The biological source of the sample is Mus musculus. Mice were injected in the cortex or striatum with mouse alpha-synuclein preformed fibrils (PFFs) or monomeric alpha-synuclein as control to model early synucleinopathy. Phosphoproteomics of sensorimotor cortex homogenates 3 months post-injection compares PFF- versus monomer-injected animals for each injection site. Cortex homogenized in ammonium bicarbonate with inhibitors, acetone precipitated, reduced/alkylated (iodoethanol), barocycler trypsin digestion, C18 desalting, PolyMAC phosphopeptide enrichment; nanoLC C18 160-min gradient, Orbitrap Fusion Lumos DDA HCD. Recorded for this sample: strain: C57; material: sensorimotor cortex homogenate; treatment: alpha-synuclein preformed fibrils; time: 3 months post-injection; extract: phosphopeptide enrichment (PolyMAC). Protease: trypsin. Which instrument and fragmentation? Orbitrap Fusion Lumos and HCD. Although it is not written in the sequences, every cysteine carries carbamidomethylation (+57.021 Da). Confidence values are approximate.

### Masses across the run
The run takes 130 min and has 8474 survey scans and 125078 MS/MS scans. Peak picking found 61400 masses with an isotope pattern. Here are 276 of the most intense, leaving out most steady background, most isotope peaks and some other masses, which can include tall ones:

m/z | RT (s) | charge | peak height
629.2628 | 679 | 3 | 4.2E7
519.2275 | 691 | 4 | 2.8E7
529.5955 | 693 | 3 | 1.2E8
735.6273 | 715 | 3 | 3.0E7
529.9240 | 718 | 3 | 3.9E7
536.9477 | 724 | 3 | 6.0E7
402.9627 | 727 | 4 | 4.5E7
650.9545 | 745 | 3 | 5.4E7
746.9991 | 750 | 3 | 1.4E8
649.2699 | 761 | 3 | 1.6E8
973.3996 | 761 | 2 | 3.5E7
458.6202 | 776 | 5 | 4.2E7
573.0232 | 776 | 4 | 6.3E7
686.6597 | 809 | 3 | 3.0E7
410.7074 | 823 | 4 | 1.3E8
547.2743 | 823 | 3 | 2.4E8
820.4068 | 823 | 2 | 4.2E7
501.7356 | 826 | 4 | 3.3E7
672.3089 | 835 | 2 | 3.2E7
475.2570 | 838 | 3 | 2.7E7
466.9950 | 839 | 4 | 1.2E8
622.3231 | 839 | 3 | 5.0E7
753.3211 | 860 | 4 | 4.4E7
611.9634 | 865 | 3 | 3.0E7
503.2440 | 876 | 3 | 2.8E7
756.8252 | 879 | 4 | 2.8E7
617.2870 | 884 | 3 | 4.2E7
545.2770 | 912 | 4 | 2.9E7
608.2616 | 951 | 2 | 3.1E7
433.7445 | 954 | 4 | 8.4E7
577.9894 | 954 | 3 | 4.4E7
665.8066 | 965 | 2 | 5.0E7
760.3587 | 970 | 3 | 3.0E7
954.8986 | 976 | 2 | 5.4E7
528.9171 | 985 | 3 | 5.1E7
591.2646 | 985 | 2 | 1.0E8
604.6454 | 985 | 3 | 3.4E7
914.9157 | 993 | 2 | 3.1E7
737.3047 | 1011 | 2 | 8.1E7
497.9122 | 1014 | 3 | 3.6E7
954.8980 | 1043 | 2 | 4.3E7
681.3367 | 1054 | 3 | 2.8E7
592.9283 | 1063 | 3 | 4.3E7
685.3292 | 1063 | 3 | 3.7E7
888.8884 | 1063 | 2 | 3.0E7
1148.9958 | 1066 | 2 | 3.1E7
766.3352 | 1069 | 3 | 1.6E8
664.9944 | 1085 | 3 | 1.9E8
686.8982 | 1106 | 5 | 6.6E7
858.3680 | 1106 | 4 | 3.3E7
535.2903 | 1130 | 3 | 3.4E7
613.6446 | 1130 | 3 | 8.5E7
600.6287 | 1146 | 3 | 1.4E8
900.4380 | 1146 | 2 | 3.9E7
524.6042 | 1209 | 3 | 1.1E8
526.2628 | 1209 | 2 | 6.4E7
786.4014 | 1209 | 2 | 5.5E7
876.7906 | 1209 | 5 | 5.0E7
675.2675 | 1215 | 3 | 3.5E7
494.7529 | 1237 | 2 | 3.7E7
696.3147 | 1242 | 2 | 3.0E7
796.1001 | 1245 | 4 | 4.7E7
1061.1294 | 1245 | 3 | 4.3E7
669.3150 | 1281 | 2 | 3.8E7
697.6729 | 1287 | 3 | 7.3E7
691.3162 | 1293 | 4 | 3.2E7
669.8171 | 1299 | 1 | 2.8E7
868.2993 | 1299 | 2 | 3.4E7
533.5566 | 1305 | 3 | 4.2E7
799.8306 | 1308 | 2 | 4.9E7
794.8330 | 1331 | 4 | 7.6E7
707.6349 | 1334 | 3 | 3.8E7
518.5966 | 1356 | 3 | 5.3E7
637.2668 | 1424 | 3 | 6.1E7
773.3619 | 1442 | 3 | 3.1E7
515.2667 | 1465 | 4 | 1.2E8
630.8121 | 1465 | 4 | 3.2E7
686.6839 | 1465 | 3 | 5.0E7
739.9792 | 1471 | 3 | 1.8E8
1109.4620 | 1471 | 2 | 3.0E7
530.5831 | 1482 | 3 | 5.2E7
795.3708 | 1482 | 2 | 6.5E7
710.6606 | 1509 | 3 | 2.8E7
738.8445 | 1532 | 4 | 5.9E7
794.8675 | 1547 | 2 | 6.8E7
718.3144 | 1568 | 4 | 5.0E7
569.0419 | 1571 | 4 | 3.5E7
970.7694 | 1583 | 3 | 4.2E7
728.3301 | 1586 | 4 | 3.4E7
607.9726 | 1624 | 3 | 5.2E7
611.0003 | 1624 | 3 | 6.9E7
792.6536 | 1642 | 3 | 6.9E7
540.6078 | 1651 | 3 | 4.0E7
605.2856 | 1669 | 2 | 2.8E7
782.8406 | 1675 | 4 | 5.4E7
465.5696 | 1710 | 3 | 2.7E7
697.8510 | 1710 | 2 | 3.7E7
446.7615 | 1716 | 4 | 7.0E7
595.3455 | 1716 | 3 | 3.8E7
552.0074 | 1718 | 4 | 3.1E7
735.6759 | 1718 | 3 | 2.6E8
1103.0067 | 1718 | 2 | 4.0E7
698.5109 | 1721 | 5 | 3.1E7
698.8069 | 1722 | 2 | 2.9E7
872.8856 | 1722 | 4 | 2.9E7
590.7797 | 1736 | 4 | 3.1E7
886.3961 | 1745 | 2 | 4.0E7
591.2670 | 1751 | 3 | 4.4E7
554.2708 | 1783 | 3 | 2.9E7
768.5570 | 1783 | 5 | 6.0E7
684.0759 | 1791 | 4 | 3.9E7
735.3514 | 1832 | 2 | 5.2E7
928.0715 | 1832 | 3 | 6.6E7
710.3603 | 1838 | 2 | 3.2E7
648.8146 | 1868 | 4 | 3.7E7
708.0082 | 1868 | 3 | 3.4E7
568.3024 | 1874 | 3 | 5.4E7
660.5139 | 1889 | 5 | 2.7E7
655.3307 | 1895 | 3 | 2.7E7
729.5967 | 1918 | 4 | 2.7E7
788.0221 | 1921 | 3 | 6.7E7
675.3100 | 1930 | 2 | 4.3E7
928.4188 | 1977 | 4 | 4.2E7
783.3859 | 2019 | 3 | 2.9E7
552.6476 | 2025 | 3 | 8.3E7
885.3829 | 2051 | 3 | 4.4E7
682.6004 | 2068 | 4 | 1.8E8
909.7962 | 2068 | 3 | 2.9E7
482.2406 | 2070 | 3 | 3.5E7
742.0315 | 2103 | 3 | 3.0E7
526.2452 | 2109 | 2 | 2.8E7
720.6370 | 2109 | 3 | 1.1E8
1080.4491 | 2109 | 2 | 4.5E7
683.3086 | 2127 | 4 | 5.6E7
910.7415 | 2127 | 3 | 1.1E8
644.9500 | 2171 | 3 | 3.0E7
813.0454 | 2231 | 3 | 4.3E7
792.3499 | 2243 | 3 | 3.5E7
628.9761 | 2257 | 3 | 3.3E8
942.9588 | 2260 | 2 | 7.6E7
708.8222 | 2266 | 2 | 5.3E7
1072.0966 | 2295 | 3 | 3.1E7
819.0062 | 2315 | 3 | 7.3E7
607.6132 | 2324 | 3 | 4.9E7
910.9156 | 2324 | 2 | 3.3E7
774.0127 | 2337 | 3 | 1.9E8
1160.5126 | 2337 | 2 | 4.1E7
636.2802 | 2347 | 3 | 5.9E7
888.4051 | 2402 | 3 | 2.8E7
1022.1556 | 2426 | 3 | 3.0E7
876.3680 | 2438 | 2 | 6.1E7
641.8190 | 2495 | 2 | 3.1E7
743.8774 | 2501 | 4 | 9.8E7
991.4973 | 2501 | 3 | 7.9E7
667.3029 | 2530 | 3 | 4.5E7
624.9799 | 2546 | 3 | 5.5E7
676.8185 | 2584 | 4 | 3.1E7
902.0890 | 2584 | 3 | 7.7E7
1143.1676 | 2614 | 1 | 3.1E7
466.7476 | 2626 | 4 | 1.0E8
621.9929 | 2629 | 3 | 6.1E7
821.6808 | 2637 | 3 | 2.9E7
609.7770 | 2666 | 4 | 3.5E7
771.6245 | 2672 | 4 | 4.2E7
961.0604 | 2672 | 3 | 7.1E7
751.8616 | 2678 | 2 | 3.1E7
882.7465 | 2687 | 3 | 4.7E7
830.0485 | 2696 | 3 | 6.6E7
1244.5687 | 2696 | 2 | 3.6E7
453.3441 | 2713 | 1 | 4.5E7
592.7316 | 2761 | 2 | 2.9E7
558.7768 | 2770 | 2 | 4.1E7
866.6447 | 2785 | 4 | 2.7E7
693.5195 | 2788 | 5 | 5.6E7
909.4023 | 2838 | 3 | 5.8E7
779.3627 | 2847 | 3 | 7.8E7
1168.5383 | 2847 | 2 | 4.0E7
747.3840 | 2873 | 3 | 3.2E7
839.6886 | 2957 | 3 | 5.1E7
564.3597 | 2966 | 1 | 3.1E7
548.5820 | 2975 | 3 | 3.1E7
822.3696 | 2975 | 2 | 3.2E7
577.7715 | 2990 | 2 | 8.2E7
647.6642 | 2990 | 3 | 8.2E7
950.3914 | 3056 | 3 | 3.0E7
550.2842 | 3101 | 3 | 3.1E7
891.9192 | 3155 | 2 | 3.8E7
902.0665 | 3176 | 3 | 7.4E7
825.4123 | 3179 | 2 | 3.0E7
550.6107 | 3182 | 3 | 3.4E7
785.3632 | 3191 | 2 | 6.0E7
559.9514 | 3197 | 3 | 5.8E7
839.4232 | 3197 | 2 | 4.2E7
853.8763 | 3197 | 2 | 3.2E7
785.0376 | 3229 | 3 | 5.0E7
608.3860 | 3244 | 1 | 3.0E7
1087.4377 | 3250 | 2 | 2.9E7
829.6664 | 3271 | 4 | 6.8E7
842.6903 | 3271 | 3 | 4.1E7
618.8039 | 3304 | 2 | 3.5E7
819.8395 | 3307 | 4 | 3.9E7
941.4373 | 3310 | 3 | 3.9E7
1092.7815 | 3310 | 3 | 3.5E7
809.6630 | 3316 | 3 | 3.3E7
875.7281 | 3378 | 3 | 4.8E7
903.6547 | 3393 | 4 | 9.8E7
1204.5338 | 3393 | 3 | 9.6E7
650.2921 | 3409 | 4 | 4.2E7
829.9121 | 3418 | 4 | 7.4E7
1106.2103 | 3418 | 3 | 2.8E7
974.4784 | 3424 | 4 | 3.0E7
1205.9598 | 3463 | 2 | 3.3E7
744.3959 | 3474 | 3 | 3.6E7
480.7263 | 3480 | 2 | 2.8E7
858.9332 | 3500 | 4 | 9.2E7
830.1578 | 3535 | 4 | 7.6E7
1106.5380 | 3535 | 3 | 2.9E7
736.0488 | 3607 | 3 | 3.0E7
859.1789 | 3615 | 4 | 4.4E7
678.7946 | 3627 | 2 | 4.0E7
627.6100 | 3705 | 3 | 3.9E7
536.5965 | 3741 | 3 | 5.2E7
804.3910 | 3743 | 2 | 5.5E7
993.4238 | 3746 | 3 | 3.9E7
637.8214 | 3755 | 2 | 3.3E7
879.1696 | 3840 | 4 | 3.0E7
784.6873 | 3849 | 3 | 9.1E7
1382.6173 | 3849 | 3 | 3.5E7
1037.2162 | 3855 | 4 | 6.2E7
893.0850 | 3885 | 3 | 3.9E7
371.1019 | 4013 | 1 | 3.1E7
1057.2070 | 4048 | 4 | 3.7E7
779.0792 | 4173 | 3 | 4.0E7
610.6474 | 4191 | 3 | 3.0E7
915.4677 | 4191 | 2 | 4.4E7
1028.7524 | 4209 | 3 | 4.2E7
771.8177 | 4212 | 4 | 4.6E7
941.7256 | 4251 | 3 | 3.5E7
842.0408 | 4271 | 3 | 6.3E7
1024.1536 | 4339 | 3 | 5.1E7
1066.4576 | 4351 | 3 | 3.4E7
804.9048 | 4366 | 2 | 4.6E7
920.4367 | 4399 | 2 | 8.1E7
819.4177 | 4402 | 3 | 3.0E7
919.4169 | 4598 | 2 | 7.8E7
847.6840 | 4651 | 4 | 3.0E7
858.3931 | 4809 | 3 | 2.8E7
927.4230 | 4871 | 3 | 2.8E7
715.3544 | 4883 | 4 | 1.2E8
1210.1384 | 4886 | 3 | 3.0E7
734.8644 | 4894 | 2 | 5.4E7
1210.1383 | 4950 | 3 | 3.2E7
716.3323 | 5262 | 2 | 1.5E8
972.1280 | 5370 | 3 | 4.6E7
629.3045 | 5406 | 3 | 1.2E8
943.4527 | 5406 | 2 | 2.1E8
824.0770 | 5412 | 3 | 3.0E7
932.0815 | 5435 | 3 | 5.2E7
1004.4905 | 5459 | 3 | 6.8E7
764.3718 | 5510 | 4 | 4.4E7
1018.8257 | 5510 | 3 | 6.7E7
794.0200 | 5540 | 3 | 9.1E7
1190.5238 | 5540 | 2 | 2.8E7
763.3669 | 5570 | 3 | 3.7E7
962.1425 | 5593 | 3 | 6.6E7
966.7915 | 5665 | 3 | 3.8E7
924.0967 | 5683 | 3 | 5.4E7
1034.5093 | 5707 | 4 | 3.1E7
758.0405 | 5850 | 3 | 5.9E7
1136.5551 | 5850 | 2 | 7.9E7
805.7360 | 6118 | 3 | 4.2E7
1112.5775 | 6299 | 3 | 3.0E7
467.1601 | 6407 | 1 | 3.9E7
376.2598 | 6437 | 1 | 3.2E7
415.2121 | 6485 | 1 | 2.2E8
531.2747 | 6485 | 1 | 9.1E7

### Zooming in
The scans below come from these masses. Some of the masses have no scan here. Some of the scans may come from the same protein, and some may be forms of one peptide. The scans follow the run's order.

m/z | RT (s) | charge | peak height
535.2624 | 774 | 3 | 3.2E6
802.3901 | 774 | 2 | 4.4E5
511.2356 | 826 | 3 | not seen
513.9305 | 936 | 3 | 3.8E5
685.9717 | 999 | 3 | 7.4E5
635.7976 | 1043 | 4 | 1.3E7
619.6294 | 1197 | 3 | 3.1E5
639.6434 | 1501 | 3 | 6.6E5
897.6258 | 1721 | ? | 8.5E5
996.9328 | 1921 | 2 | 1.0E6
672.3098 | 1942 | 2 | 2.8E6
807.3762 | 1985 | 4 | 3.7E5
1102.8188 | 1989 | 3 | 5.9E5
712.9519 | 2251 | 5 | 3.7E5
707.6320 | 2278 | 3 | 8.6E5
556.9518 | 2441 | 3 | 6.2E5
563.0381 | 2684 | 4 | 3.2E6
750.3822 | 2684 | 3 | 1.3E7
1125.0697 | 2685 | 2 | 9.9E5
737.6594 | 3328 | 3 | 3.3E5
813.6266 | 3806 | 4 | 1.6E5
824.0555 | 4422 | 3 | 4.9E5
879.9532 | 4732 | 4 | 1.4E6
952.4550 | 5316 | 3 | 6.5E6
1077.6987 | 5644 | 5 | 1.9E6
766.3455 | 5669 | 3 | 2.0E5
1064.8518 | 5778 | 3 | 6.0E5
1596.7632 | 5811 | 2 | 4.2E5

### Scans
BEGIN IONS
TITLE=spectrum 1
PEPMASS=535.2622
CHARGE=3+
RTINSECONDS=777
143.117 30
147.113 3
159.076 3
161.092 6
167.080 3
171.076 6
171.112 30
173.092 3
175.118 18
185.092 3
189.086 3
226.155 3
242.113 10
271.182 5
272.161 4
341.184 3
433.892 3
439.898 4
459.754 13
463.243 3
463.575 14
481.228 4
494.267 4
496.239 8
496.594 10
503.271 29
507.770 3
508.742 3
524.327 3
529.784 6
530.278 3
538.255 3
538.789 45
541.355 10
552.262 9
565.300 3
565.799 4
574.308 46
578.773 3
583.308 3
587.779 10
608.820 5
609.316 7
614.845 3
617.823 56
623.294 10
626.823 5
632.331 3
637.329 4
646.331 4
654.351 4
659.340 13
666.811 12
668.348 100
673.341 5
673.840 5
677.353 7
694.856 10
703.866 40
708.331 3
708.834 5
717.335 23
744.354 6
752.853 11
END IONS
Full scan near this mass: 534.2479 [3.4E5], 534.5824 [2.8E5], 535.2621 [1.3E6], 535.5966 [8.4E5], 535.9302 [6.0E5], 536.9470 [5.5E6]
First choice: VATSAASGGHGS[+79.9663]PLRR
How sure: 99%
Other possibilities: none in contention
Protein: MAP7 domain-containing protein 2 (Map7d2, A2AG50)
Annotated peaks:
- a2, 143.117
- internal SA, 159.076
- internal TS-CO, 161.092
- internal TS-H2O, 171.076
- b2, 171.112
- internal AT, 173.092
- y1, 175.118
- internal TS, 189.086
- y4++, 271.182
- b3, 272.161
- b4-H2O, 341.184
- y9-H3PO4++, 459.754
- y10-H3PO4++, 503.271
- y9++, 508.742
- y4-NH3, 524.327
- y11-H3PO4++, 538.789
- y4, 541.355
- y10++, 552.262
- y12-H3PO4++, 574.308
- y11-H2O++, 578.773
- y11++, 587.779
- y13-H3PO4++, 617.823
- y12++, 623.294
- y13++, 666.811
- y14-H3PO4++, 668.348
- y15-H3PO4++, 703.866
- y14-H2O++, 708.331
- y14-H2O++ isotope, 708.834
- y14++, 717.335
- y15++, 752.853

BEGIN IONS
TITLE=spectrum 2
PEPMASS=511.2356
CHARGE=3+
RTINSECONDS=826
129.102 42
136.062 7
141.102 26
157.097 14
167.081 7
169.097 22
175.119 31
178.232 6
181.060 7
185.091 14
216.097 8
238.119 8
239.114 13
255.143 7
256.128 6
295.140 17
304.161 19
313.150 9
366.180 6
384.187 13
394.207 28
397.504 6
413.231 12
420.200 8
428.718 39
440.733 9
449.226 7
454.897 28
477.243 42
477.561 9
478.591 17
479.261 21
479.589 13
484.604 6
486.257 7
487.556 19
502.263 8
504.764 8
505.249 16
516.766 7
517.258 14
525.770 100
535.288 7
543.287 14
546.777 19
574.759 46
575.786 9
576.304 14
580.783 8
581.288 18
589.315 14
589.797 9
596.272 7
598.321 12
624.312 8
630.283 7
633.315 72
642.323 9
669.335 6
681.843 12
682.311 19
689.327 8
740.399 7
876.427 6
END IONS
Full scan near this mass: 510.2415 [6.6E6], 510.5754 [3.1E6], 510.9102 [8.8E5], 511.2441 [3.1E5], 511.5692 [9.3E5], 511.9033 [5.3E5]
First choice: APSQPPS[+79.9663]PTREER
How sure: 98%
Other possibilities: none in contention
Protein: Gem-associated protein 5 (Gemin5, E9PUU4)
Annotated peaks:
- a2, 141.102
- internal PS-CO, 157.097
- internal PS-H2O, 167.081
- b2, 169.097
- y1, 175.119
- internal PS, 185.091
- internal SQ, 216.097
- b3-H2O, 238.119
- b3, 256.128
- internal PSQ-H2O, 295.140
- y2, 304.161
- internal PSQ, 313.150
- b4-H2O, 366.180
- b4, 384.187
- y6++, 394.207
- y7-H3PO4++, 428.718
- y8-H3PO4++, 477.243
- y12+++, 487.556
- y9-H3PO4++, 525.770
- y9++, 574.759
- y10-H3PO4++, 589.797
- y11-H3PO4++, 633.315
- y12-H3PO4++, 681.843
- y11++, 682.311

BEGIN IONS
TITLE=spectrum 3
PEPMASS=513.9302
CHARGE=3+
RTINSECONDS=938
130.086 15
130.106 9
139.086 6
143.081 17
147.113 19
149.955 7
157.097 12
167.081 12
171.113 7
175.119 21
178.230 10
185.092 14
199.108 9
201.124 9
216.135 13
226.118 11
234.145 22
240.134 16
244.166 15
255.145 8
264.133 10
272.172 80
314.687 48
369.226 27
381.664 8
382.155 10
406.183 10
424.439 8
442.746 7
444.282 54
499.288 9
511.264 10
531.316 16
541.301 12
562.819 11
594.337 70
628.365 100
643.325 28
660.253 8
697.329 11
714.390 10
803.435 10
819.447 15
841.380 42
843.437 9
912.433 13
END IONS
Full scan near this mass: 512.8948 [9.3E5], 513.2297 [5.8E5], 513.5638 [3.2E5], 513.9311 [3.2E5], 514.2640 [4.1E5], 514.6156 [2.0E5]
First choice: KPGNNEGSGAPSPLSK
How sure: 99%
Other possibilities: none in contention
Protein: Clathrin coat assembly protein AP180 (Snap91, Q61548)
Annotated peaks:
- y1-NH3, 130.086
- y1, 147.113
- internal PS-CO, 157.097
- internal PS-H2O, 167.081
- internal PS, 185.092
- internal LS, 201.124
- y2-H2O, 216.135
- internal GAP, 226.118
- y2, 234.145
- y6++, 314.687
- y4, 444.282
- b5, 511.264
- y5, 531.316
- y6, 628.365
- b7, 697.329
- b9, 841.380

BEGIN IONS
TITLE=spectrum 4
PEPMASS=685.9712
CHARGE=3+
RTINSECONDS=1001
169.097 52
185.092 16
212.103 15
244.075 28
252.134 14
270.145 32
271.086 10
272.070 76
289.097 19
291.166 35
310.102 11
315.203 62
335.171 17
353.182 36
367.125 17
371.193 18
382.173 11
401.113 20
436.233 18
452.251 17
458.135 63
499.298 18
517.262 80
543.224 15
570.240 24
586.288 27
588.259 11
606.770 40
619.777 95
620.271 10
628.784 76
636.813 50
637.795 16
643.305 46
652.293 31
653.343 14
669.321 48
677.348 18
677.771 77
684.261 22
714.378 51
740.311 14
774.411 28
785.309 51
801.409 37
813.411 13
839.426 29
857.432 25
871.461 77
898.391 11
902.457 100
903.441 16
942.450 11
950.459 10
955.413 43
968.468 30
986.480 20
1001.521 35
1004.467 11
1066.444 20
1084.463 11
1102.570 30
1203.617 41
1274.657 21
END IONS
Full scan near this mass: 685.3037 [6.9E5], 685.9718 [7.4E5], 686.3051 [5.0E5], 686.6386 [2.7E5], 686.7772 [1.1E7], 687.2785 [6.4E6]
First choice: SSSKESS[+79.9663]PNSNPSTSPGGIR
How sure: 25%
Other possibilities: S[+79.9663]SSKESSPNSNPSTSPGGIR (10%); SSSKES[+79.9663]SPNSNPSTSPGGIR (10%); SS[+79.9663]SKESSPNSNPSTSPGGIR (5%)
Same sequence; the site is what is uncertain.
Protein: 5'-AMP-activated protein kinase subunit gamma-2 (Prkag2, Q91WG5), if the peptide is right
Annotated peaks under the best match:
- y9++, 436.233
- y5, 499.298
- b6-H2O, 588.259
- y8, 774.411
- y9, 871.461
- y10-NH3, 968.468

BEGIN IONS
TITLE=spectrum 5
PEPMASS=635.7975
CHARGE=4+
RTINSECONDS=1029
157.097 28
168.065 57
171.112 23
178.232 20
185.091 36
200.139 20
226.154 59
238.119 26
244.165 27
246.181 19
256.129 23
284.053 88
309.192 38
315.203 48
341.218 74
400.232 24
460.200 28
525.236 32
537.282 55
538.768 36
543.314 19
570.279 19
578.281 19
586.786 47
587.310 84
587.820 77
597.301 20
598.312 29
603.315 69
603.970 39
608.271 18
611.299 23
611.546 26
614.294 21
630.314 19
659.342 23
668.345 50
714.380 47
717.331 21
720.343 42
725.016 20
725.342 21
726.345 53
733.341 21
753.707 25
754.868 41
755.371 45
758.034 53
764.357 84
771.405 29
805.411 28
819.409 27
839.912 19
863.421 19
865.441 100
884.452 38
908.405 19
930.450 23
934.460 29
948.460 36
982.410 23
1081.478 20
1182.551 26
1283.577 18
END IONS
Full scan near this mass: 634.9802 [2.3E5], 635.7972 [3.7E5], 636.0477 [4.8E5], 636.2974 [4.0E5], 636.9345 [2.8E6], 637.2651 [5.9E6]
First choice: SGAPS[+79.9663]PLSKSPPATTVTS[+79.9663]PNSTPAK
How sure: 35%
Other possibilities: SGAPSPLSKS[+79.9663]PPATTVTS[+79.9663]PNSTPAK (25%); SGAPSPLS[+79.9663]KSPPATTVTS[+79.9663]PNSTPAK (5%); SGAPS[+79.9663]PLSKSPPATTVT[+79.9663]SPNSTPAK (5%)
Same sequence; the site is what is uncertain.
Protein: a variant or close relative of Clathrin coat assembly protein AP180 (Snap91, Q61548), if the peptide is right
Annotated peaks under the best match:
- y2-H2O, 200.139
- y3, 315.203
- p-H3PO4++++, 611.299
- p-H3PO4++++ isotope, 611.546
- y7, 714.380
- y14-H2O++, 717.331
- y14++, 726.345
- y9-H3PO4, 884.452
- y9, 982.410
- y10, 1081.478
- y11, 1182.551
- y12, 1283.577

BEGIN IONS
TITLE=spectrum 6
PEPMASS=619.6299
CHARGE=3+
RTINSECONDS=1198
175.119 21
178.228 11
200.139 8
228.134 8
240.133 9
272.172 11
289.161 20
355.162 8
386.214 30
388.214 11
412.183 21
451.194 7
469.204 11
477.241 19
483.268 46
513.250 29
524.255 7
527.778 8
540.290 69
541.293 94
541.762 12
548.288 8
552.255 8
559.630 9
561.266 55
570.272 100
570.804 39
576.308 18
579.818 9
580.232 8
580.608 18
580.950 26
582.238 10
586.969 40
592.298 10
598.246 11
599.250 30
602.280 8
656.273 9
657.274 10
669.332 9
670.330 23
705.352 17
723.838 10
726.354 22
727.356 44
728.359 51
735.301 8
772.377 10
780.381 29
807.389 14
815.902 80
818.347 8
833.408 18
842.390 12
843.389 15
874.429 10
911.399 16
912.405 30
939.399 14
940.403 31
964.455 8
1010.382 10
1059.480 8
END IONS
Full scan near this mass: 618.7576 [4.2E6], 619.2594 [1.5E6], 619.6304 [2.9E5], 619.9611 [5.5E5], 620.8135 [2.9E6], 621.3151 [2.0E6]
First choice: KALS[+79.9663]RQEMQEVQSSR
How sure: 99%
Other possibilities: none in contention
Protein: Heterogeneous nuclear ribonucleoproteins A2/B1 (Hnrnpa2b1, O88569)
Annotated peaks:
- y1, 175.119
- b2, 200.139
- y4, 477.241
- b9-H3PO4++, 527.778
- y5, 576.308
- p-H3PO4+++, 586.969
- b10-H3PO4++, 592.298
- y10-H2O++, 602.280
- y6, 705.352
- y12-H3PO4++, 723.838
- y13-H3PO4++, 780.381
- y14-H3PO4++, 815.902
- y7, 833.408
- y8, 964.455

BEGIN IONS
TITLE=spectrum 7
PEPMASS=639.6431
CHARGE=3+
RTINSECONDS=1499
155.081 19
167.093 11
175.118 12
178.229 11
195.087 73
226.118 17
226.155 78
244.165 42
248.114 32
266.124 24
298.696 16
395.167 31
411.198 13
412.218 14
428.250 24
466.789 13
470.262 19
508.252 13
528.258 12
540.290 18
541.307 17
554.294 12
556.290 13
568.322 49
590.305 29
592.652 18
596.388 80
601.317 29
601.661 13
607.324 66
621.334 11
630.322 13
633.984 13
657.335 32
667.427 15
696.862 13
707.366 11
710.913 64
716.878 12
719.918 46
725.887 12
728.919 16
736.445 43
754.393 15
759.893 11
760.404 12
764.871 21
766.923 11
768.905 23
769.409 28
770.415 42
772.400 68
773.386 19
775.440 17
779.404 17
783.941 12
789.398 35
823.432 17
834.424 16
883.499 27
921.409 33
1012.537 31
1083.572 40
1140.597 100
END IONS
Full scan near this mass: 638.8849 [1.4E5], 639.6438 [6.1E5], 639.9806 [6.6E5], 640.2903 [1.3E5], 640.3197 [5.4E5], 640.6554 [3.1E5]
First choice: GPQPRPSS[+79.9663]PVS[+79.9663]APVRPK
How sure: 80%
Other possibilities: GPQPRPS[+79.9663]SPVS[+79.9663]APVRPK (10%)
Same sequence; the site is what is uncertain.
Protein: 5'-AMP-activated protein kinase subunit gamma-2 (Prkag2, Q91WG5)
Annotated peaks under the best match:
- b2, 155.081
- y2-H2O, 226.155
- y2, 244.165
- y5++, 298.696
- y9-H3PO4++, 466.789
- y5, 596.388
- y6, 667.427
- y7-H3PO4, 736.445
- y14-H3PO4++, 768.905
- y14-H3PO4++ isotope, 769.409
- b8-H3PO4, 789.398
- y7, 834.424
- y9-H2O, 1012.537

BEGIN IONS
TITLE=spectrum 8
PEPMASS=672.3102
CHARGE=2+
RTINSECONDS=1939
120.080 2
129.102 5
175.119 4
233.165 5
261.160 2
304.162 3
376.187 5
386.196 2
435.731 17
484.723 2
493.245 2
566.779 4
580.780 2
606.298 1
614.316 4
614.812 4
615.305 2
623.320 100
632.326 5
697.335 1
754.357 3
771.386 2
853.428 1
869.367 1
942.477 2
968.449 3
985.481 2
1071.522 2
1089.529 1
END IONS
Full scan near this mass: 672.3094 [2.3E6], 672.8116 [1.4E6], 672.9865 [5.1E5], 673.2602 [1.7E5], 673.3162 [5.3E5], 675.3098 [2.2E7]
First choice: LFDVGGQRS[+79.9663]ER
How sure: 99%
Other possibilities: none in contention
Protein: Guanine nucleotide-binding protein G(o) subunit alpha (Gnao1, P18872)
Annotated peaks:
- F immonium, 120.080
- y1, 175.119
- a2, 233.165
- b2, 261.160
- y2, 304.162
- b3, 376.187
- y7-H3PO4++, 386.196
- y8-H3PO4++, 435.731
- y8++, 484.723
- y9-H3PO4++, 493.245
- y10-H3PO4++, 566.779
- p-H3PO4++, 623.320
- y7-H3PO4, 771.386
- y7, 869.367
- b9-H3PO4, 942.477
- y8, 968.449
- y9-H3PO4, 985.481
- b10-H3PO4, 1071.522

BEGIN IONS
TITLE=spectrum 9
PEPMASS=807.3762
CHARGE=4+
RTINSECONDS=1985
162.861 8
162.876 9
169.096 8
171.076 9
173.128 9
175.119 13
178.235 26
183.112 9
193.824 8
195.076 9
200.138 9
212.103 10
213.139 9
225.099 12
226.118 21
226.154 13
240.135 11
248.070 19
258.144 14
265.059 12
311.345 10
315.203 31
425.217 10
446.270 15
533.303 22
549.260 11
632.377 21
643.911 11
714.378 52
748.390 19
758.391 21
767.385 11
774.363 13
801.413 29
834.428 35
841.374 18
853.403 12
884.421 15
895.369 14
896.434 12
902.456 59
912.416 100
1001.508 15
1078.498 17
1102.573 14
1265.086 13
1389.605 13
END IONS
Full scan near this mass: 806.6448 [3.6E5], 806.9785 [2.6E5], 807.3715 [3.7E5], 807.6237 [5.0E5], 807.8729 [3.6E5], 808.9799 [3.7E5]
First choice: KPGNNEGSGAPS[+79.9663]PLSKSS[+79.9663]PATTVTSPNSTPAK
How sure: 45%
Other possibilities: KPGNNEGSGAPS[+79.9663]PLSKS[+79.9663]SPATTVTSPNSTPAK (10%); KPGNNEGSGAPSPLSKS[+79.9663]S[+79.9663]PATTVTSPNSTPAK (10%); KPGNNEGSGAPS[+79.9663]PLS[+79.9663]KSSPATTVTSPNSTPAK (10%)
Same sequence; the site is what is uncertain.
Protein: Clathrin coat assembly protein AP180 (Snap91, Q61548), if the peptide is right
Annotated peaks under the best match:
- internal AP, 169.096
- y2-H2O, 200.138
- internal PN, 212.103
- internal GAP, 226.118
- b2, 226.154
- internal PS[+79.9663], 265.059
- y3, 315.203
- y7, 714.378
- y8, 801.413
- b9, 841.374
- a10, 884.421
- y9, 902.456
- b10, 912.416
- b12-H3PO4, 1078.498
- y11, 1102.573

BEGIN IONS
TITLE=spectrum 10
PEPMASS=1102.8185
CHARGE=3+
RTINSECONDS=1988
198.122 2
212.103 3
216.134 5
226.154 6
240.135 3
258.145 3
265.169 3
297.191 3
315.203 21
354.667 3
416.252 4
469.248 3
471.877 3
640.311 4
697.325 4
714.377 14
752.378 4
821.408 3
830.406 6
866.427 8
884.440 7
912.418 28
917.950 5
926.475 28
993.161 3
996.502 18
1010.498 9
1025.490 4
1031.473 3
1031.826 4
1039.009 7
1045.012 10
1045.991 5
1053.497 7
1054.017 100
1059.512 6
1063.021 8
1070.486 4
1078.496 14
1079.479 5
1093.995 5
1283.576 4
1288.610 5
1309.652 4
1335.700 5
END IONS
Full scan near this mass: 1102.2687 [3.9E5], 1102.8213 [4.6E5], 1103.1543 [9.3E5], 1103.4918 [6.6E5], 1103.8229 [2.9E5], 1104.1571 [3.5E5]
First choice: KPGNNEGSGAPSPLSKS[+79.9663]S[+79.9663]PATTVTS[+79.9663]PNSTPAK
How sure: 45%
Other possibilities: KPGNNEGSGAPSPLSKSS[+79.9663]PAT[+79.9663]TVTS[+79.9663]PNSTPAK (10%); KPGNNEGSGAPS[+79.9663]PLSKSS[+79.9663]PAT[+79.9663]TVTSPNSTPAK (5%); KPGNNEGSGAPS[+79.9663]PLSKS[+79.9663]S[+79.9663]PATTVTSPNSTPAK (5%)
Same sequence; the site is what is uncertain.
Protein: Clathrin coat assembly protein AP180 (Snap91, Q61548), if the peptide is right
Annotated peaks under the best match:
- b2, 226.154
- b3-H2O, 265.169
- y3-H2O, 297.191
- y3, 315.203
- y4, 416.252
- b6, 640.311
- b7, 697.325
- y7, 714.377
- b16-H2O++, 752.378
- y9-H3PO4, 884.440
- b10, 912.418
- b12-H2O, 1078.496
- b12-NH3, 1079.479
- y12, 1283.576
- b14-H2O, 1288.610

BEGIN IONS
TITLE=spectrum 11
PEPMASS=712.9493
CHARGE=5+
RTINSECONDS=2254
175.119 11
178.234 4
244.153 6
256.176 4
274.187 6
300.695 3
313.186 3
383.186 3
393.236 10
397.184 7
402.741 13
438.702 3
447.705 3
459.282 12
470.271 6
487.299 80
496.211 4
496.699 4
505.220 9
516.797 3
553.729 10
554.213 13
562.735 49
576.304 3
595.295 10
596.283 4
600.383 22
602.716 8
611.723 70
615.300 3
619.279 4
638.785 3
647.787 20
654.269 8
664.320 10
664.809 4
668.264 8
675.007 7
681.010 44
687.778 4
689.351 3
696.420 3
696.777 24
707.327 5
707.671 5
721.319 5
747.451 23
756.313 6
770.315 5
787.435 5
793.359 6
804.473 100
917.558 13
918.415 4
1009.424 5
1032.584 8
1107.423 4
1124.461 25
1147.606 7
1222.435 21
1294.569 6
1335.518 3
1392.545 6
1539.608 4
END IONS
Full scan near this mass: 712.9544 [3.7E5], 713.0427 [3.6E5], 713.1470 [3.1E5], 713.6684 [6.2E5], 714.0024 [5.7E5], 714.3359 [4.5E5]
First choice: QQQAEHAT[+79.9663]TM[+15.9949]AVEKQELLEQLRLEQEVER
How sure: 35%
Other possibilities: QQQAEHATT[+79.9663]M[+15.9949]AVEKQELLEQLRLEQEVER (20%)
Same sequence; the site is what is uncertain.
Protein: Rootletin (Crocc, Q8CJ40), if the peptide is right
Annotated peaks under the best match:
- y1, 175.119
- b7++, 397.184
- b8-H3PO4++, 438.702
- b10-H3PO4++, 562.735
- b10-H2O++, 602.716
- b10++, 611.723
- b12-H3PO4++, 647.787
- b12-H2O++, 687.778
- b12++, 696.777
- b7, 793.359
- b10-H3PO4, 1124.461
- b10, 1222.435
- b12-H3PO4, 1294.569
- b12, 1392.545

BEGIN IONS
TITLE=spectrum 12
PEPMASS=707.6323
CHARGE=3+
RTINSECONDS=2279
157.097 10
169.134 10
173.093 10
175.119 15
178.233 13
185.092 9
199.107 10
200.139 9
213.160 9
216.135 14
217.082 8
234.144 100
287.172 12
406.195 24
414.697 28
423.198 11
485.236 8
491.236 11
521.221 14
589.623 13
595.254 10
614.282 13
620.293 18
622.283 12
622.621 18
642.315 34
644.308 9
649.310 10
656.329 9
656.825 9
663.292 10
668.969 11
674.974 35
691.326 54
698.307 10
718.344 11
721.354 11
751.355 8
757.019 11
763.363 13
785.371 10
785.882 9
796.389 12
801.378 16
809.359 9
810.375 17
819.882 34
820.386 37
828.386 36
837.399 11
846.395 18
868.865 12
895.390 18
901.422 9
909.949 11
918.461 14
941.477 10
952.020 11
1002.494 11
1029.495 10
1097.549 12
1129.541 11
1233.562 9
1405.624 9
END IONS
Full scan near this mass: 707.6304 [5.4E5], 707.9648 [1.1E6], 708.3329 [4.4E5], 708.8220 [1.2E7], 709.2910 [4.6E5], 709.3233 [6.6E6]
First choice: SAKS[+79.9663]EES[+79.9663]LTSLHAVDGDSK
How sure: 75%
Other possibilities: SAKS[+79.9663]EESLT[+79.9663]SLHAVDGDSK (10%); SAKS[+79.9663]EESLTS[+79.9663]LHAVDGDSK (10%)
Same sequence; the site is what is uncertain.
Protein: Rho GTPase-activating protein 32 (Arhgap32, Q811P8)
Annotated peaks under the best match:
- internal AK, 200.139
- y2-H2O, 216.135
- y2, 234.144
- b3, 287.172
- y4, 406.195
- y8++, 414.697
- internal HAVD, 423.198
- b5-H3PO4, 485.236
- y5, 521.221
- b6-H3PO4, 614.282
- y6, 620.293
- y13-H3PO4++, 656.329
- y13-H3PO4++ isotope, 656.825
- p-H3PO4+++, 674.974
- y7, 691.326
- y15-H3PO4++, 785.371
- b15-H3PO4++, 809.359
- y8-H2O, 810.375
- y8, 828.386
- y16-H3PO4++, 868.865
- b17-H3PO4++, 895.390
- y9, 941.477
- y11, 1129.541

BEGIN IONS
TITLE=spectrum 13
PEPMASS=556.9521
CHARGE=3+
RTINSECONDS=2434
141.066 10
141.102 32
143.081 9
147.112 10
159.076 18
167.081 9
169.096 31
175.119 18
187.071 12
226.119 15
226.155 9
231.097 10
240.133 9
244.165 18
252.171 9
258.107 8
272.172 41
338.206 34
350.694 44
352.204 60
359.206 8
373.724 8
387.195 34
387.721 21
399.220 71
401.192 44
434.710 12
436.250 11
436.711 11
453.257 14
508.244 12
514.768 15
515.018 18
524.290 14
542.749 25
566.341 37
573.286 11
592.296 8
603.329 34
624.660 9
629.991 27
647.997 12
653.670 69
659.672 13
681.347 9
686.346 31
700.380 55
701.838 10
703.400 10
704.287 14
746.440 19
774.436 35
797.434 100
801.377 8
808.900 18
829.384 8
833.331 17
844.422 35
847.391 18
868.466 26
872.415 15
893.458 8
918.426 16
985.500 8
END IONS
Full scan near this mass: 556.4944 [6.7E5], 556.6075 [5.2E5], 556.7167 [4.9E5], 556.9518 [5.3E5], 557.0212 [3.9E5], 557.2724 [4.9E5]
First choice: RVQS[+79.9663]LHAPPPSMIR
How sure: 99%
Other possibilities: none in contention
Protein: Rho GTPase-activating protein 32 (Arhgap32, Q811P8)
Annotated peaks:
- internal AP-CO, 141.102
- internal AP, 169.096
- y1, 175.119
- y6++, 350.694
- b6-H3PO4++, 352.204
- b7-H3PO4++, 387.721
- y7++, 399.220
- b6++, 401.192
- b8-H3PO4++, 436.250
- b7++, 436.711
- b4-H3PO4, 453.257
- p-H3PO4+++, 524.290
- b5-H3PO4, 566.341
- b10-H2O++, 573.286
- y5, 603.329
- y6, 700.380
- b6-H3PO4, 703.400
- b7-H3PO4, 774.436
- y7, 797.434
- b6, 801.377
- a7, 844.422
- y8, 868.466
- b7, 872.415

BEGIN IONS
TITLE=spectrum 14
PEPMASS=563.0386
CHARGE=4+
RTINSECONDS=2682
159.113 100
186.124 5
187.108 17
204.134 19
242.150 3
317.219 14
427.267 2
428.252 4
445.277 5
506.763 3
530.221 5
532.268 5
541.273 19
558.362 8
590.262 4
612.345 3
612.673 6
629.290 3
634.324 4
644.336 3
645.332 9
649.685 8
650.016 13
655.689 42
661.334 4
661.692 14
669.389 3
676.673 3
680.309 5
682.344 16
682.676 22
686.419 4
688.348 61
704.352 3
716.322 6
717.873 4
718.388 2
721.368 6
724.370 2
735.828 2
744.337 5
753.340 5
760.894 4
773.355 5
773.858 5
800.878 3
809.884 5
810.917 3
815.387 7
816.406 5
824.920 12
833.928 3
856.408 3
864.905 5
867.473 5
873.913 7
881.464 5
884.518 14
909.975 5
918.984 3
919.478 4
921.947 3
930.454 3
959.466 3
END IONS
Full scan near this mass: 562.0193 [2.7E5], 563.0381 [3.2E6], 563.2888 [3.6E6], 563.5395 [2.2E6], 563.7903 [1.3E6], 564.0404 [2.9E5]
First choice: SVEERDVINRS[+79.9663]PTQLQLGK
How sure: 99%
Other possibilities: none in contention
Protein: Rho GTPase-activating protein 32 (Arhgap32, Q811P8)
Annotated peaks:
- y3++, 159.113
- y2-H2O, 186.124
- b2, 187.108
- y2, 204.134
- internal QL, 242.150
- y3, 317.219
- y4-H2O, 427.267
- y4-NH3, 428.252
- y4, 445.277
- internal EERD, 530.221
- y5, 558.362
- y11-H3PO4++, 612.345
- b11-H3PO4++, 634.324
- y16+++, 645.332
- y11++, 661.334
- y6-NH3, 669.389
- b17+++, 682.676
- y6, 686.419
- y17+++, 688.348
- b6, 716.322
- y12++, 717.873
- y18+++, 721.368
- b13-H2O++, 773.355
- b13-H2O++ isotope, 773.858
- b7, 815.387
- y14-NH3++, 816.406
- y14++, 824.920
- y8, 884.518

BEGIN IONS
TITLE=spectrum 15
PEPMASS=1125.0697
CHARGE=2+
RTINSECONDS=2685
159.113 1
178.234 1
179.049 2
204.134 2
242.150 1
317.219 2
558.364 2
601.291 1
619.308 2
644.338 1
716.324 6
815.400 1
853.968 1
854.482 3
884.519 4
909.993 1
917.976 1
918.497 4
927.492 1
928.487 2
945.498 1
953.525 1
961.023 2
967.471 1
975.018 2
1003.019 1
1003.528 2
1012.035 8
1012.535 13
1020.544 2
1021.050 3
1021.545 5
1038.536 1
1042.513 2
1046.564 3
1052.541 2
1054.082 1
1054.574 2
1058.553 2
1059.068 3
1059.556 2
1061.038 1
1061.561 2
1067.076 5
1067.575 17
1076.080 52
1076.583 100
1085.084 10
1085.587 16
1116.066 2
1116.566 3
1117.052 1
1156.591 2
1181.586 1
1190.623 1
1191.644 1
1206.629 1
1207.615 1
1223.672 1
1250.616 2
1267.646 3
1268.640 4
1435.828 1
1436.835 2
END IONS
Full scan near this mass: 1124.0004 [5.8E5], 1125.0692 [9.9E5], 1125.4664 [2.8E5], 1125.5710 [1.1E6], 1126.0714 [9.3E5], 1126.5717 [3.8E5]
Same neutral mass as scan 14, at another charge and at about the same time. Recurring here: scan 14's b6, b7, y2, y3, y5 and y8.
First choice: SVEERDVINRS[+79.9663]PTQLQLGK
How sure: 98%
Other possibilities: none in contention
Protein: Rho GTPase-activating protein 32 (Arhgap32, Q811P8)
Annotated peaks:
- a2, 159.113
- y2, 204.134
- y3, 317.219
- y5, 558.364
- b5, 601.291
- b6, 716.324
- b7, 815.400
- y8, 884.519
- b16-H3PO4++, 917.976
- y16-H3PO4++, 918.497
- b8, 928.487
- y9-H3PO4, 953.525
- b18-H3PO4++, 1003.019
- b18-H3PO4++ isotope, 1003.528
- b9, 1042.513
- p-H3PO4++, 1076.080
- p-H3PO4++ isotope, 1076.583
- p-H2O++, 1116.066
- p-NH3++, 1116.566
- b10-NH3, 1181.586
- y10, 1207.615
- y11-H3PO4, 1223.672
- b11-H3PO4, 1267.646
- b11-H3PO4 isotope, 1268.640
- y13-H3PO4, 1435.828
- y13-H3PO4 isotope, 1436.835

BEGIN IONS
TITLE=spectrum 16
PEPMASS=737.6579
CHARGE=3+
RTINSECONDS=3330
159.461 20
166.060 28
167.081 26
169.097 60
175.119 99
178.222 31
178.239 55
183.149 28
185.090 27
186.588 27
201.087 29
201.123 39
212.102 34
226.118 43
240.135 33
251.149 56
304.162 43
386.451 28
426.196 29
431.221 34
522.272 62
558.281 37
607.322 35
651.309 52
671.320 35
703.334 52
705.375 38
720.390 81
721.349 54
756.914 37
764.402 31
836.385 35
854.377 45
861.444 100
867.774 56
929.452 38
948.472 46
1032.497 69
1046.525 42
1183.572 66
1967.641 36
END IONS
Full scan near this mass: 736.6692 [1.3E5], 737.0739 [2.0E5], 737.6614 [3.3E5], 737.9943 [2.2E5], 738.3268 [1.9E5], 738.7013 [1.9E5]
First choice: EAPAGGSGDGLSS[+79.9663]PSPLEYSPR
How sure: 40%
Other possibilities: EAPAGGSGDGLS[+79.9663]SPSPLEYSPR (40%); EAPAGGS[+79.9663]GDGLSSPSPLEYSPR (5%)
Same sequence; the site is what is uncertain.
Protein: Rootletin (Crocc, Q8CJ40)
Annotated peaks under the best match:
- y1, 175.119
- b2, 201.087
- internal PAG, 226.118
- internal APA, 240.135
- b5, 426.196
- y7++, 431.221
- y4, 522.272
- y5, 651.309
- y6, 764.402
- y7, 861.444
- y8, 948.472

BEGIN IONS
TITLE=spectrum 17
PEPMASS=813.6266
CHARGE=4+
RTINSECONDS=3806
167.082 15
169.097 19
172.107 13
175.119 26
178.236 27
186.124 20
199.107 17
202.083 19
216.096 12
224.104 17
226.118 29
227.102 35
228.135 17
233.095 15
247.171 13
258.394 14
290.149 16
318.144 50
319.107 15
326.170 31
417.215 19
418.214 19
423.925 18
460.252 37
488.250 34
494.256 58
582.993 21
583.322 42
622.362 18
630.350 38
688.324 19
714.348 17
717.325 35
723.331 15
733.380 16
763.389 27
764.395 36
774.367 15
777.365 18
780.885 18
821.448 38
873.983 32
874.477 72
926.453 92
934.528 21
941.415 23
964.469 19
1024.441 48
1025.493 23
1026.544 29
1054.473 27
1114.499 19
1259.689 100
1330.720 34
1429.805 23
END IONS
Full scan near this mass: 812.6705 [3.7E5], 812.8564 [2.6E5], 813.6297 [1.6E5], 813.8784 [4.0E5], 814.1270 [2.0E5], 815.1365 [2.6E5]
First choice: MEGKGDVMSTACGT[+79.9663]PGYVAPEVLAQKPYSK
How sure: 45%
Other possibilities: MEGKGDVMS[+79.9663]TACGTPGYVAPEVLAQKPYSK (25%); MEGKGDVMST[+79.9663]ACGTPGYVAPEVLAQKPYSK (15%)
Same sequence; the site is what is uncertain.
Protein: calcium/calmodulin-dependent protein kinase (Camk1d, Q3UH04)
Annotated peaks under the best match:
- y3++, 199.107
- a2, 233.095
- internal VMS, 318.144
- internal PEV, 326.170
- internal PGYV, 417.215
- internal PGYVA, 488.250
- y4, 494.256
- y16+++, 582.993
- y5, 622.362
- y11++, 630.350
- b7, 717.325
- y6-NH3, 733.380
- y7, 821.448
- y16++, 873.983
- y8, 934.528
- y17++, 964.469
- y11, 1259.689
- y12, 1330.720
- y13, 1429.805

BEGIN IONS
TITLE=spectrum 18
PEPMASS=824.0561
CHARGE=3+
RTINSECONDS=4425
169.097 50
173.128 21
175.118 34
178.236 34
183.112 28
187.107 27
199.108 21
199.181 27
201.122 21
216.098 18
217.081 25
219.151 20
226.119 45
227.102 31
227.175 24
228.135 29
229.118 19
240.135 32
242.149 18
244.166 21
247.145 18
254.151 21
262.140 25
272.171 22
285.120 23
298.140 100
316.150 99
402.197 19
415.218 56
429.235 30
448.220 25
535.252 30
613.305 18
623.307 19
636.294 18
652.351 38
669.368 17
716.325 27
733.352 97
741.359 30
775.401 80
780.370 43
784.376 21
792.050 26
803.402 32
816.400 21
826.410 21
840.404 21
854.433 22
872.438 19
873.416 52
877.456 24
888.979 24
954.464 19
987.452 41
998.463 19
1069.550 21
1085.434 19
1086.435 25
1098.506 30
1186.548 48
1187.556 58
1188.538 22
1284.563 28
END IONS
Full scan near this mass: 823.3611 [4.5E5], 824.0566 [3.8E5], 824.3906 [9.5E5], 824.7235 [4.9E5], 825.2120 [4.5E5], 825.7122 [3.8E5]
First choice: VSEVIGTVSNTVAQNAS[+79.9663]PTSWDK
How sure: 99%
Other possibilities: none in contention
Protein: Rho GTPase-activating protein 32 (Arhgap32, Q811P8)
Annotated peaks:
- b2-H2O, 169.097
- b2, 187.107
- y3-NH3++, 216.098
- y2, 262.140
- b3-H2O, 298.140
- b3, 316.150
- internal TVSN, 402.197
- b4, 415.218
- internal SEVI, 429.235
- y3, 448.220
- y4, 535.252
- y5, 636.294
- y6-NH3, 716.325
- y6, 733.352
- y8-H3PO4, 873.416
- y9-H3PO4, 987.452
- b11-H2O, 1069.550
- y9, 1085.434
- y11-H3PO4, 1186.548
- y11-H3PO4 isotope, 1187.556

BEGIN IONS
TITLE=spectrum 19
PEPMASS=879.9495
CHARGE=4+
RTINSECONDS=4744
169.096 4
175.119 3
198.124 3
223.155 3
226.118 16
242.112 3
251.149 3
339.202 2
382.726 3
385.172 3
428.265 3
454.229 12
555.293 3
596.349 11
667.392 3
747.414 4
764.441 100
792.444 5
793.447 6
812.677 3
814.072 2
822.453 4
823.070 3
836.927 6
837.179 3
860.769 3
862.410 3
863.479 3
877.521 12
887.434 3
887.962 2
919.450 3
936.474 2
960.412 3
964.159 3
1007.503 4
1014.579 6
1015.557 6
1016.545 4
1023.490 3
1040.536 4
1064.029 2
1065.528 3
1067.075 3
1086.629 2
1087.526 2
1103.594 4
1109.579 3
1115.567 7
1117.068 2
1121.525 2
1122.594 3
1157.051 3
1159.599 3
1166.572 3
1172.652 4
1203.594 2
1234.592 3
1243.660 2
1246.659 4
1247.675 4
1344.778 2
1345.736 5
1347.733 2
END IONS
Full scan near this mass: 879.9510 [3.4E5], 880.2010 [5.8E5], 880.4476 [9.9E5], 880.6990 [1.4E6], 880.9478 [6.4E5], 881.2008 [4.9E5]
First choice: AHSSPASLQLGAVS[+79.9663]PGTLTASGVVSGPAAAPAAQHLR via the M+2 peak
How sure: 35%
Other possibilities: AHSS[+79.9663]PASLQ[+0.9840]LGAVSPGTLTASGVVSGPAAAPAAQHLR via the M+1 peak (10%); AHSS[+79.9663]PASLQLGAVSPGTLTASGVVSGPAAAPAAQHLR via the M+2 peak (5%)
Protein: Transcriptional coactivator YAP1 (Yap1, P46938), if the peptide is right
Annotated peaks under the best match:
- y1, 175.119
- y7, 792.444
- y7 isotope, 793.447
- b9-NH3, 862.410
- y8, 863.479
- b19-H2O++, 919.450
- y22++, 1016.545
- y13, 1246.659
- y14, 1345.736

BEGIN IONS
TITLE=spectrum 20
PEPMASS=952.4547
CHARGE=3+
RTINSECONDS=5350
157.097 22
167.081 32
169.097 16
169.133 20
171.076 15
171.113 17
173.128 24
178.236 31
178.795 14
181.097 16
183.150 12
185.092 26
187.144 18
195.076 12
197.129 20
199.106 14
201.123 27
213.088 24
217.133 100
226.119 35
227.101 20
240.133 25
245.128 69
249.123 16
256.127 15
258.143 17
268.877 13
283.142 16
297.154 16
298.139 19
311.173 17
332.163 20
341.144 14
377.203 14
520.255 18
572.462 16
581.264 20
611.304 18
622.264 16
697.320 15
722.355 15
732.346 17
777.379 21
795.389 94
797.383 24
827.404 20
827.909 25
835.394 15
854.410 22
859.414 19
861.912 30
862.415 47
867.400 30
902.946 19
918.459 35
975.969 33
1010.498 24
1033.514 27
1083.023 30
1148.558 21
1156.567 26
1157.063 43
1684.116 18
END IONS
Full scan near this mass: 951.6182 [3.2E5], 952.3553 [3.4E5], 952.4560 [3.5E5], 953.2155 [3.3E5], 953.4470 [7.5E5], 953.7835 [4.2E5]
First choice: LSPFFTLDLS[+79.9663]PTDDKSSKPSSFTEK via the M+1 peak
How sure: 80%
Other possibilities: LSPFFTLDLSPTDDKSS[+79.9663]KPSSFTEK via the M+1 peak (5%)
Same sequence; the site is what is uncertain.
Protein: Rho GTPase-activating protein 32 (Arhgap32, Q811P8)
Annotated peaks under the best match:
- a2, 173.128
- b2, 201.123
- y2-H2O, 258.143
- internal SPF, 332.163
- y3, 377.203
- y5, 611.304
- y7-H2O, 777.379
- y7, 795.389
- y15++, 827.404
- y15++ isotope, 827.909
- y16-H3PO4++, 861.912
- y16-H3PO4++ isotope, 862.415
- y17-H3PO4++, 918.459
- y18-H3PO4++, 975.969
- y21-H3PO4++, 1156.567
- y21-H3PO4++ isotope, 1157.063

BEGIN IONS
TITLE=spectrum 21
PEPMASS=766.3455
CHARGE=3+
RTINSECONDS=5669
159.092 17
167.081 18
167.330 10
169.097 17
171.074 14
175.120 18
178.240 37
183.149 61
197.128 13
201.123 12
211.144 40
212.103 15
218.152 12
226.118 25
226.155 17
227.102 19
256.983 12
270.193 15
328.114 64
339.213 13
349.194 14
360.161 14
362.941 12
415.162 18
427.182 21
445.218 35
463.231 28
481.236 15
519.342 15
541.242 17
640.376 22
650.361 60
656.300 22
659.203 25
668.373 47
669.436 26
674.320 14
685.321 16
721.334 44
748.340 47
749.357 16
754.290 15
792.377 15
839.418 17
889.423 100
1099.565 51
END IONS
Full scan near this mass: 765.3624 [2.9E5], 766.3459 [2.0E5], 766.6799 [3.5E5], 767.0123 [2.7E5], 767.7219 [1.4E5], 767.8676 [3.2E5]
First choice: QSS[+79.9663]FEIPDDVPLPAGWEMAK
How sure: 45%
Other possibilities: QS[+79.9663]SFEIPDDVPLPAGWEMAK (45%)
Same sequence; the site is what is uncertain.
Protein: Transcriptional coactivator YAP1 (Yap1, P46938)
Annotated peaks under the best match:
- W immonium, 159.092
- y2-NH3, 201.123
- y2, 218.152
- internal PAG, 226.118
- internal PDD, 328.114
- y3, 349.194
- internal PDDV, 427.182
- y8++, 445.218
- internal PAGWE, 541.242
- b5, 659.203
- b6-H3PO4, 674.320
- y6, 721.334
- b6-H2O, 754.290
- y7, 792.377
- y8, 889.423
- y10, 1099.565

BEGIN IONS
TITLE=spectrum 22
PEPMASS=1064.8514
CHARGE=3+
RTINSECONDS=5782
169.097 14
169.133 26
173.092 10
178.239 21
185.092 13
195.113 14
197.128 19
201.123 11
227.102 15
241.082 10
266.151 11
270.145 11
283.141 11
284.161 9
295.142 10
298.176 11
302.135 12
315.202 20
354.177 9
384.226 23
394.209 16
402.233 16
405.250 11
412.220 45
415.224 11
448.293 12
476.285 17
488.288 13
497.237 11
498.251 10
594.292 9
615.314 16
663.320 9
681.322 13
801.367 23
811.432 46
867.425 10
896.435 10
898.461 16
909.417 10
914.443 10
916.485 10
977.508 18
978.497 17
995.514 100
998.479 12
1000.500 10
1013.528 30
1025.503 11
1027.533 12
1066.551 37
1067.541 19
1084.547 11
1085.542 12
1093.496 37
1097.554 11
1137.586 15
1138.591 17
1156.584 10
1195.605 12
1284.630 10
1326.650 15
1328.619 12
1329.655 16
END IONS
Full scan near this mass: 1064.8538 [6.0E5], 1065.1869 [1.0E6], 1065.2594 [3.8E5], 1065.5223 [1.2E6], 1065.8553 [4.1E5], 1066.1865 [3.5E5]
First choice: GASPVPESSLTADLLSVDAFAAPSPAS[+79.9663]TASPAK
How sure: 45%
Other possibilities: GASPVPESSLTADLLSVDAFAAPSPAST[+79.9663]ASPAK (30%); GASPVPESSLTADLLSVDAFAAPSPASTAS[+79.9663]PAK (15%)
Same sequence; the site is what is uncertain.
Protein: Clathrin coat assembly protein AP180 (Snap91, Q61548)
Annotated peaks under the best match:
- internal AP, 169.097
- internal PV-CO, 169.133
- internal TA, 173.092
- internal SP, 185.092
- internal PV, 197.128
- y2-NH3, 201.123
- internal PE, 227.102
- internal SPV-H2O, 266.151
- internal SPV, 284.161
- b4-H2O, 295.142
- y3-NH3, 298.176
- internal SVD, 302.135
- y3, 315.202
- y4-H2O, 384.226
- b5-H2O, 394.209
- y4, 402.233
- b5, 412.220
- y9-H3PO4, 811.432
- y10-H3PO4, 898.461
- y9, 909.417
- y11-H3PO4, 995.514
- y12-H3PO4, 1066.551
- y23-H3PO4++, 1085.542
- y11, 1093.496
- b12, 1097.554
- y13-H3PO4, 1137.586
- y13-H3PO4 isotope, 1138.591

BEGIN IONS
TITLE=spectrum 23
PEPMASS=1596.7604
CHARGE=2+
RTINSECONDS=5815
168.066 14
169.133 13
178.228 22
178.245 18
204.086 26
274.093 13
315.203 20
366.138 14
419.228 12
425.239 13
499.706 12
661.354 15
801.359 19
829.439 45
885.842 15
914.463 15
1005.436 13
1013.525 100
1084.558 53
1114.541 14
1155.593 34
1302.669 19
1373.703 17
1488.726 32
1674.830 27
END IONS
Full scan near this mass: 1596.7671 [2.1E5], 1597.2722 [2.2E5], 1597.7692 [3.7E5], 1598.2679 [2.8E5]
First choice: GAS[+79.9663]PVPESSLTADLLSVDAFAAPSPASTASPAK
How sure: 55%
Other possibilities: GASPVPES[+79.9663]SLTADLLSVDAFAAPSPASTASPAK (15%); GASPVPESS[+79.9663]LTADLLSVDAFAAPSPASTASPAK (15%); GASPVPESSLT[+79.9663]ADLLSVDAFAAPSPASTASPAK (5%)
Same sequence; the site is what is uncertain.
Protein: Clathrin coat assembly protein AP180 (Snap91, Q61548)
Annotated peaks under the best match:
- y3, 315.203
- y7, 661.354
- y9, 829.439
- b10, 1005.436
- y11, 1013.525
- y12, 1084.558
- y13, 1155.593
- y14, 1302.669
- y15, 1373.703
- y16, 1488.726
- y18, 1674.830

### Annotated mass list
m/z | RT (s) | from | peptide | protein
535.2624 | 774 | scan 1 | VATSAASGGHGS[+79.9663]PLRR | Map7d2
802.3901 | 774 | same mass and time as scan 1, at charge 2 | VATSAASGGHGS[+79.9663]PLRR | Map7d2
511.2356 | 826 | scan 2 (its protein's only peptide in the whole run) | APSQPPS[+79.9663]PTREER | Gemin5 (rests on one peptide)
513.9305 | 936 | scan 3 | KPGNNEGSGAPSPLSK | Snap91
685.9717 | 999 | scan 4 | SSSKESS[+79.9663]PNSNPSTSPGGIR (only a guess) | Prkag2, if the peptide is right
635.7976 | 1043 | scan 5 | SGAPS[+79.9663]PLSKSPPATTVTS[+79.9663]PNSTPAK (only a guess) | a variant or close relative of Snap91, if the peptide is right
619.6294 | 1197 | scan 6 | KALS[+79.9663]RQEMQEVQSSR | Hnrnpa2b1
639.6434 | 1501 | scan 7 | GPQPRPSS[+79.9663]PVS[+79.9663]APVRPK (site uncertain) | Prkag2
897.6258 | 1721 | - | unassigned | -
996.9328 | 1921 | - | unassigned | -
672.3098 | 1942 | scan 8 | LFDVGGQRS[+79.9663]ER | Gnao1
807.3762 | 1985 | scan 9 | KPGNNEGSGAPS[+79.9663]PLSKSS[+79.9663]PATTVTSPNSTPAK (only a guess) | Snap91, if the peptide is right
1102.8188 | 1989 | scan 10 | KPGNNEGSGAPSPLSKS[+79.9663]S[+79.9663]PATTVTS[+79.9663]PNSTPAK (only a guess) | Snap91, if the peptide is right
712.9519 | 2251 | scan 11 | QQQAEHAT[+79.9663]TM[+15.9949]AVEKQELLEQLRLEQEVER (only a guess) | Crocc, if the peptide is right
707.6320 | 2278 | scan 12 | SAKS[+79.9663]EES[+79.9663]LTSLHAVDGDSK (site uncertain) | Arhgap32
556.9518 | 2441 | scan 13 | RVQS[+79.9663]LHAPPPSMIR | Arhgap32
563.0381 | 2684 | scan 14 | SVEERDVINRS[+79.9663]PTQLQLGK | Arhgap32
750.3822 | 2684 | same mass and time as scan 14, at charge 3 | SVEERDVINRS[+79.9663]PTQLQLGK | Arhgap32
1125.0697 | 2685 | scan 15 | SVEERDVINRS[+79.9663]PTQLQLGK | Arhgap32
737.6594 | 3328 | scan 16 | EAPAGGSGDGLSS[+79.9663]PSPLEYSPR (site uncertain) | Crocc
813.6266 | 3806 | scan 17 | MEGKGDVMSTACGT[+79.9663]PGYVAPEVLAQKPYSK (site uncertain) | Camk1d
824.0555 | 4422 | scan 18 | VSEVIGTVSNTVAQNAS[+79.9663]PTSWDK | Arhgap32
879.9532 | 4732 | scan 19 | AHSSPASLQLGAVS[+79.9663]PGTLTASGVVSGPAAAPAAQHLR via the M+2 peak (only a guess) | Yap1, if the peptide is right
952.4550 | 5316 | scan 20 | LSPFFTLDLS[+79.9663]PTDDKSSKPSSFTEK via the M+1 peak (site uncertain) | Arhgap32
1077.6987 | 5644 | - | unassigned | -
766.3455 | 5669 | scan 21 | QSS[+79.9663]FEIPDDVPLPAGWEMAK (site uncertain) | Yap1
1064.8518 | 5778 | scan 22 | GASPVPESSLTADLLSVDAFAAPSPAS[+79.9663]TASPAK (site uncertain) | Snap91
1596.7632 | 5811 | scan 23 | GAS[+79.9663]PVPESSLTADLLSVDAFAAPSPASTASPAK (site uncertain) | Snap91

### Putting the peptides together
- Scans 3, 22 and 23: 2 peptides of Clathrin coat assembly protein AP180 (Snap91, Q61548). These scans cover residues 289-304 and 598-630 of its 901 residues. Scans 5, 9 and 10 may belong here too.
- Scans 12, 13, 14, 15, 18 and 20: 5 peptides of Rho GTPase-activating protein 32 (Arhgap32, Q811P8). These scans cover residues 703-721, 862-886, 919-960 and 1585-1598 of its 2089 residues.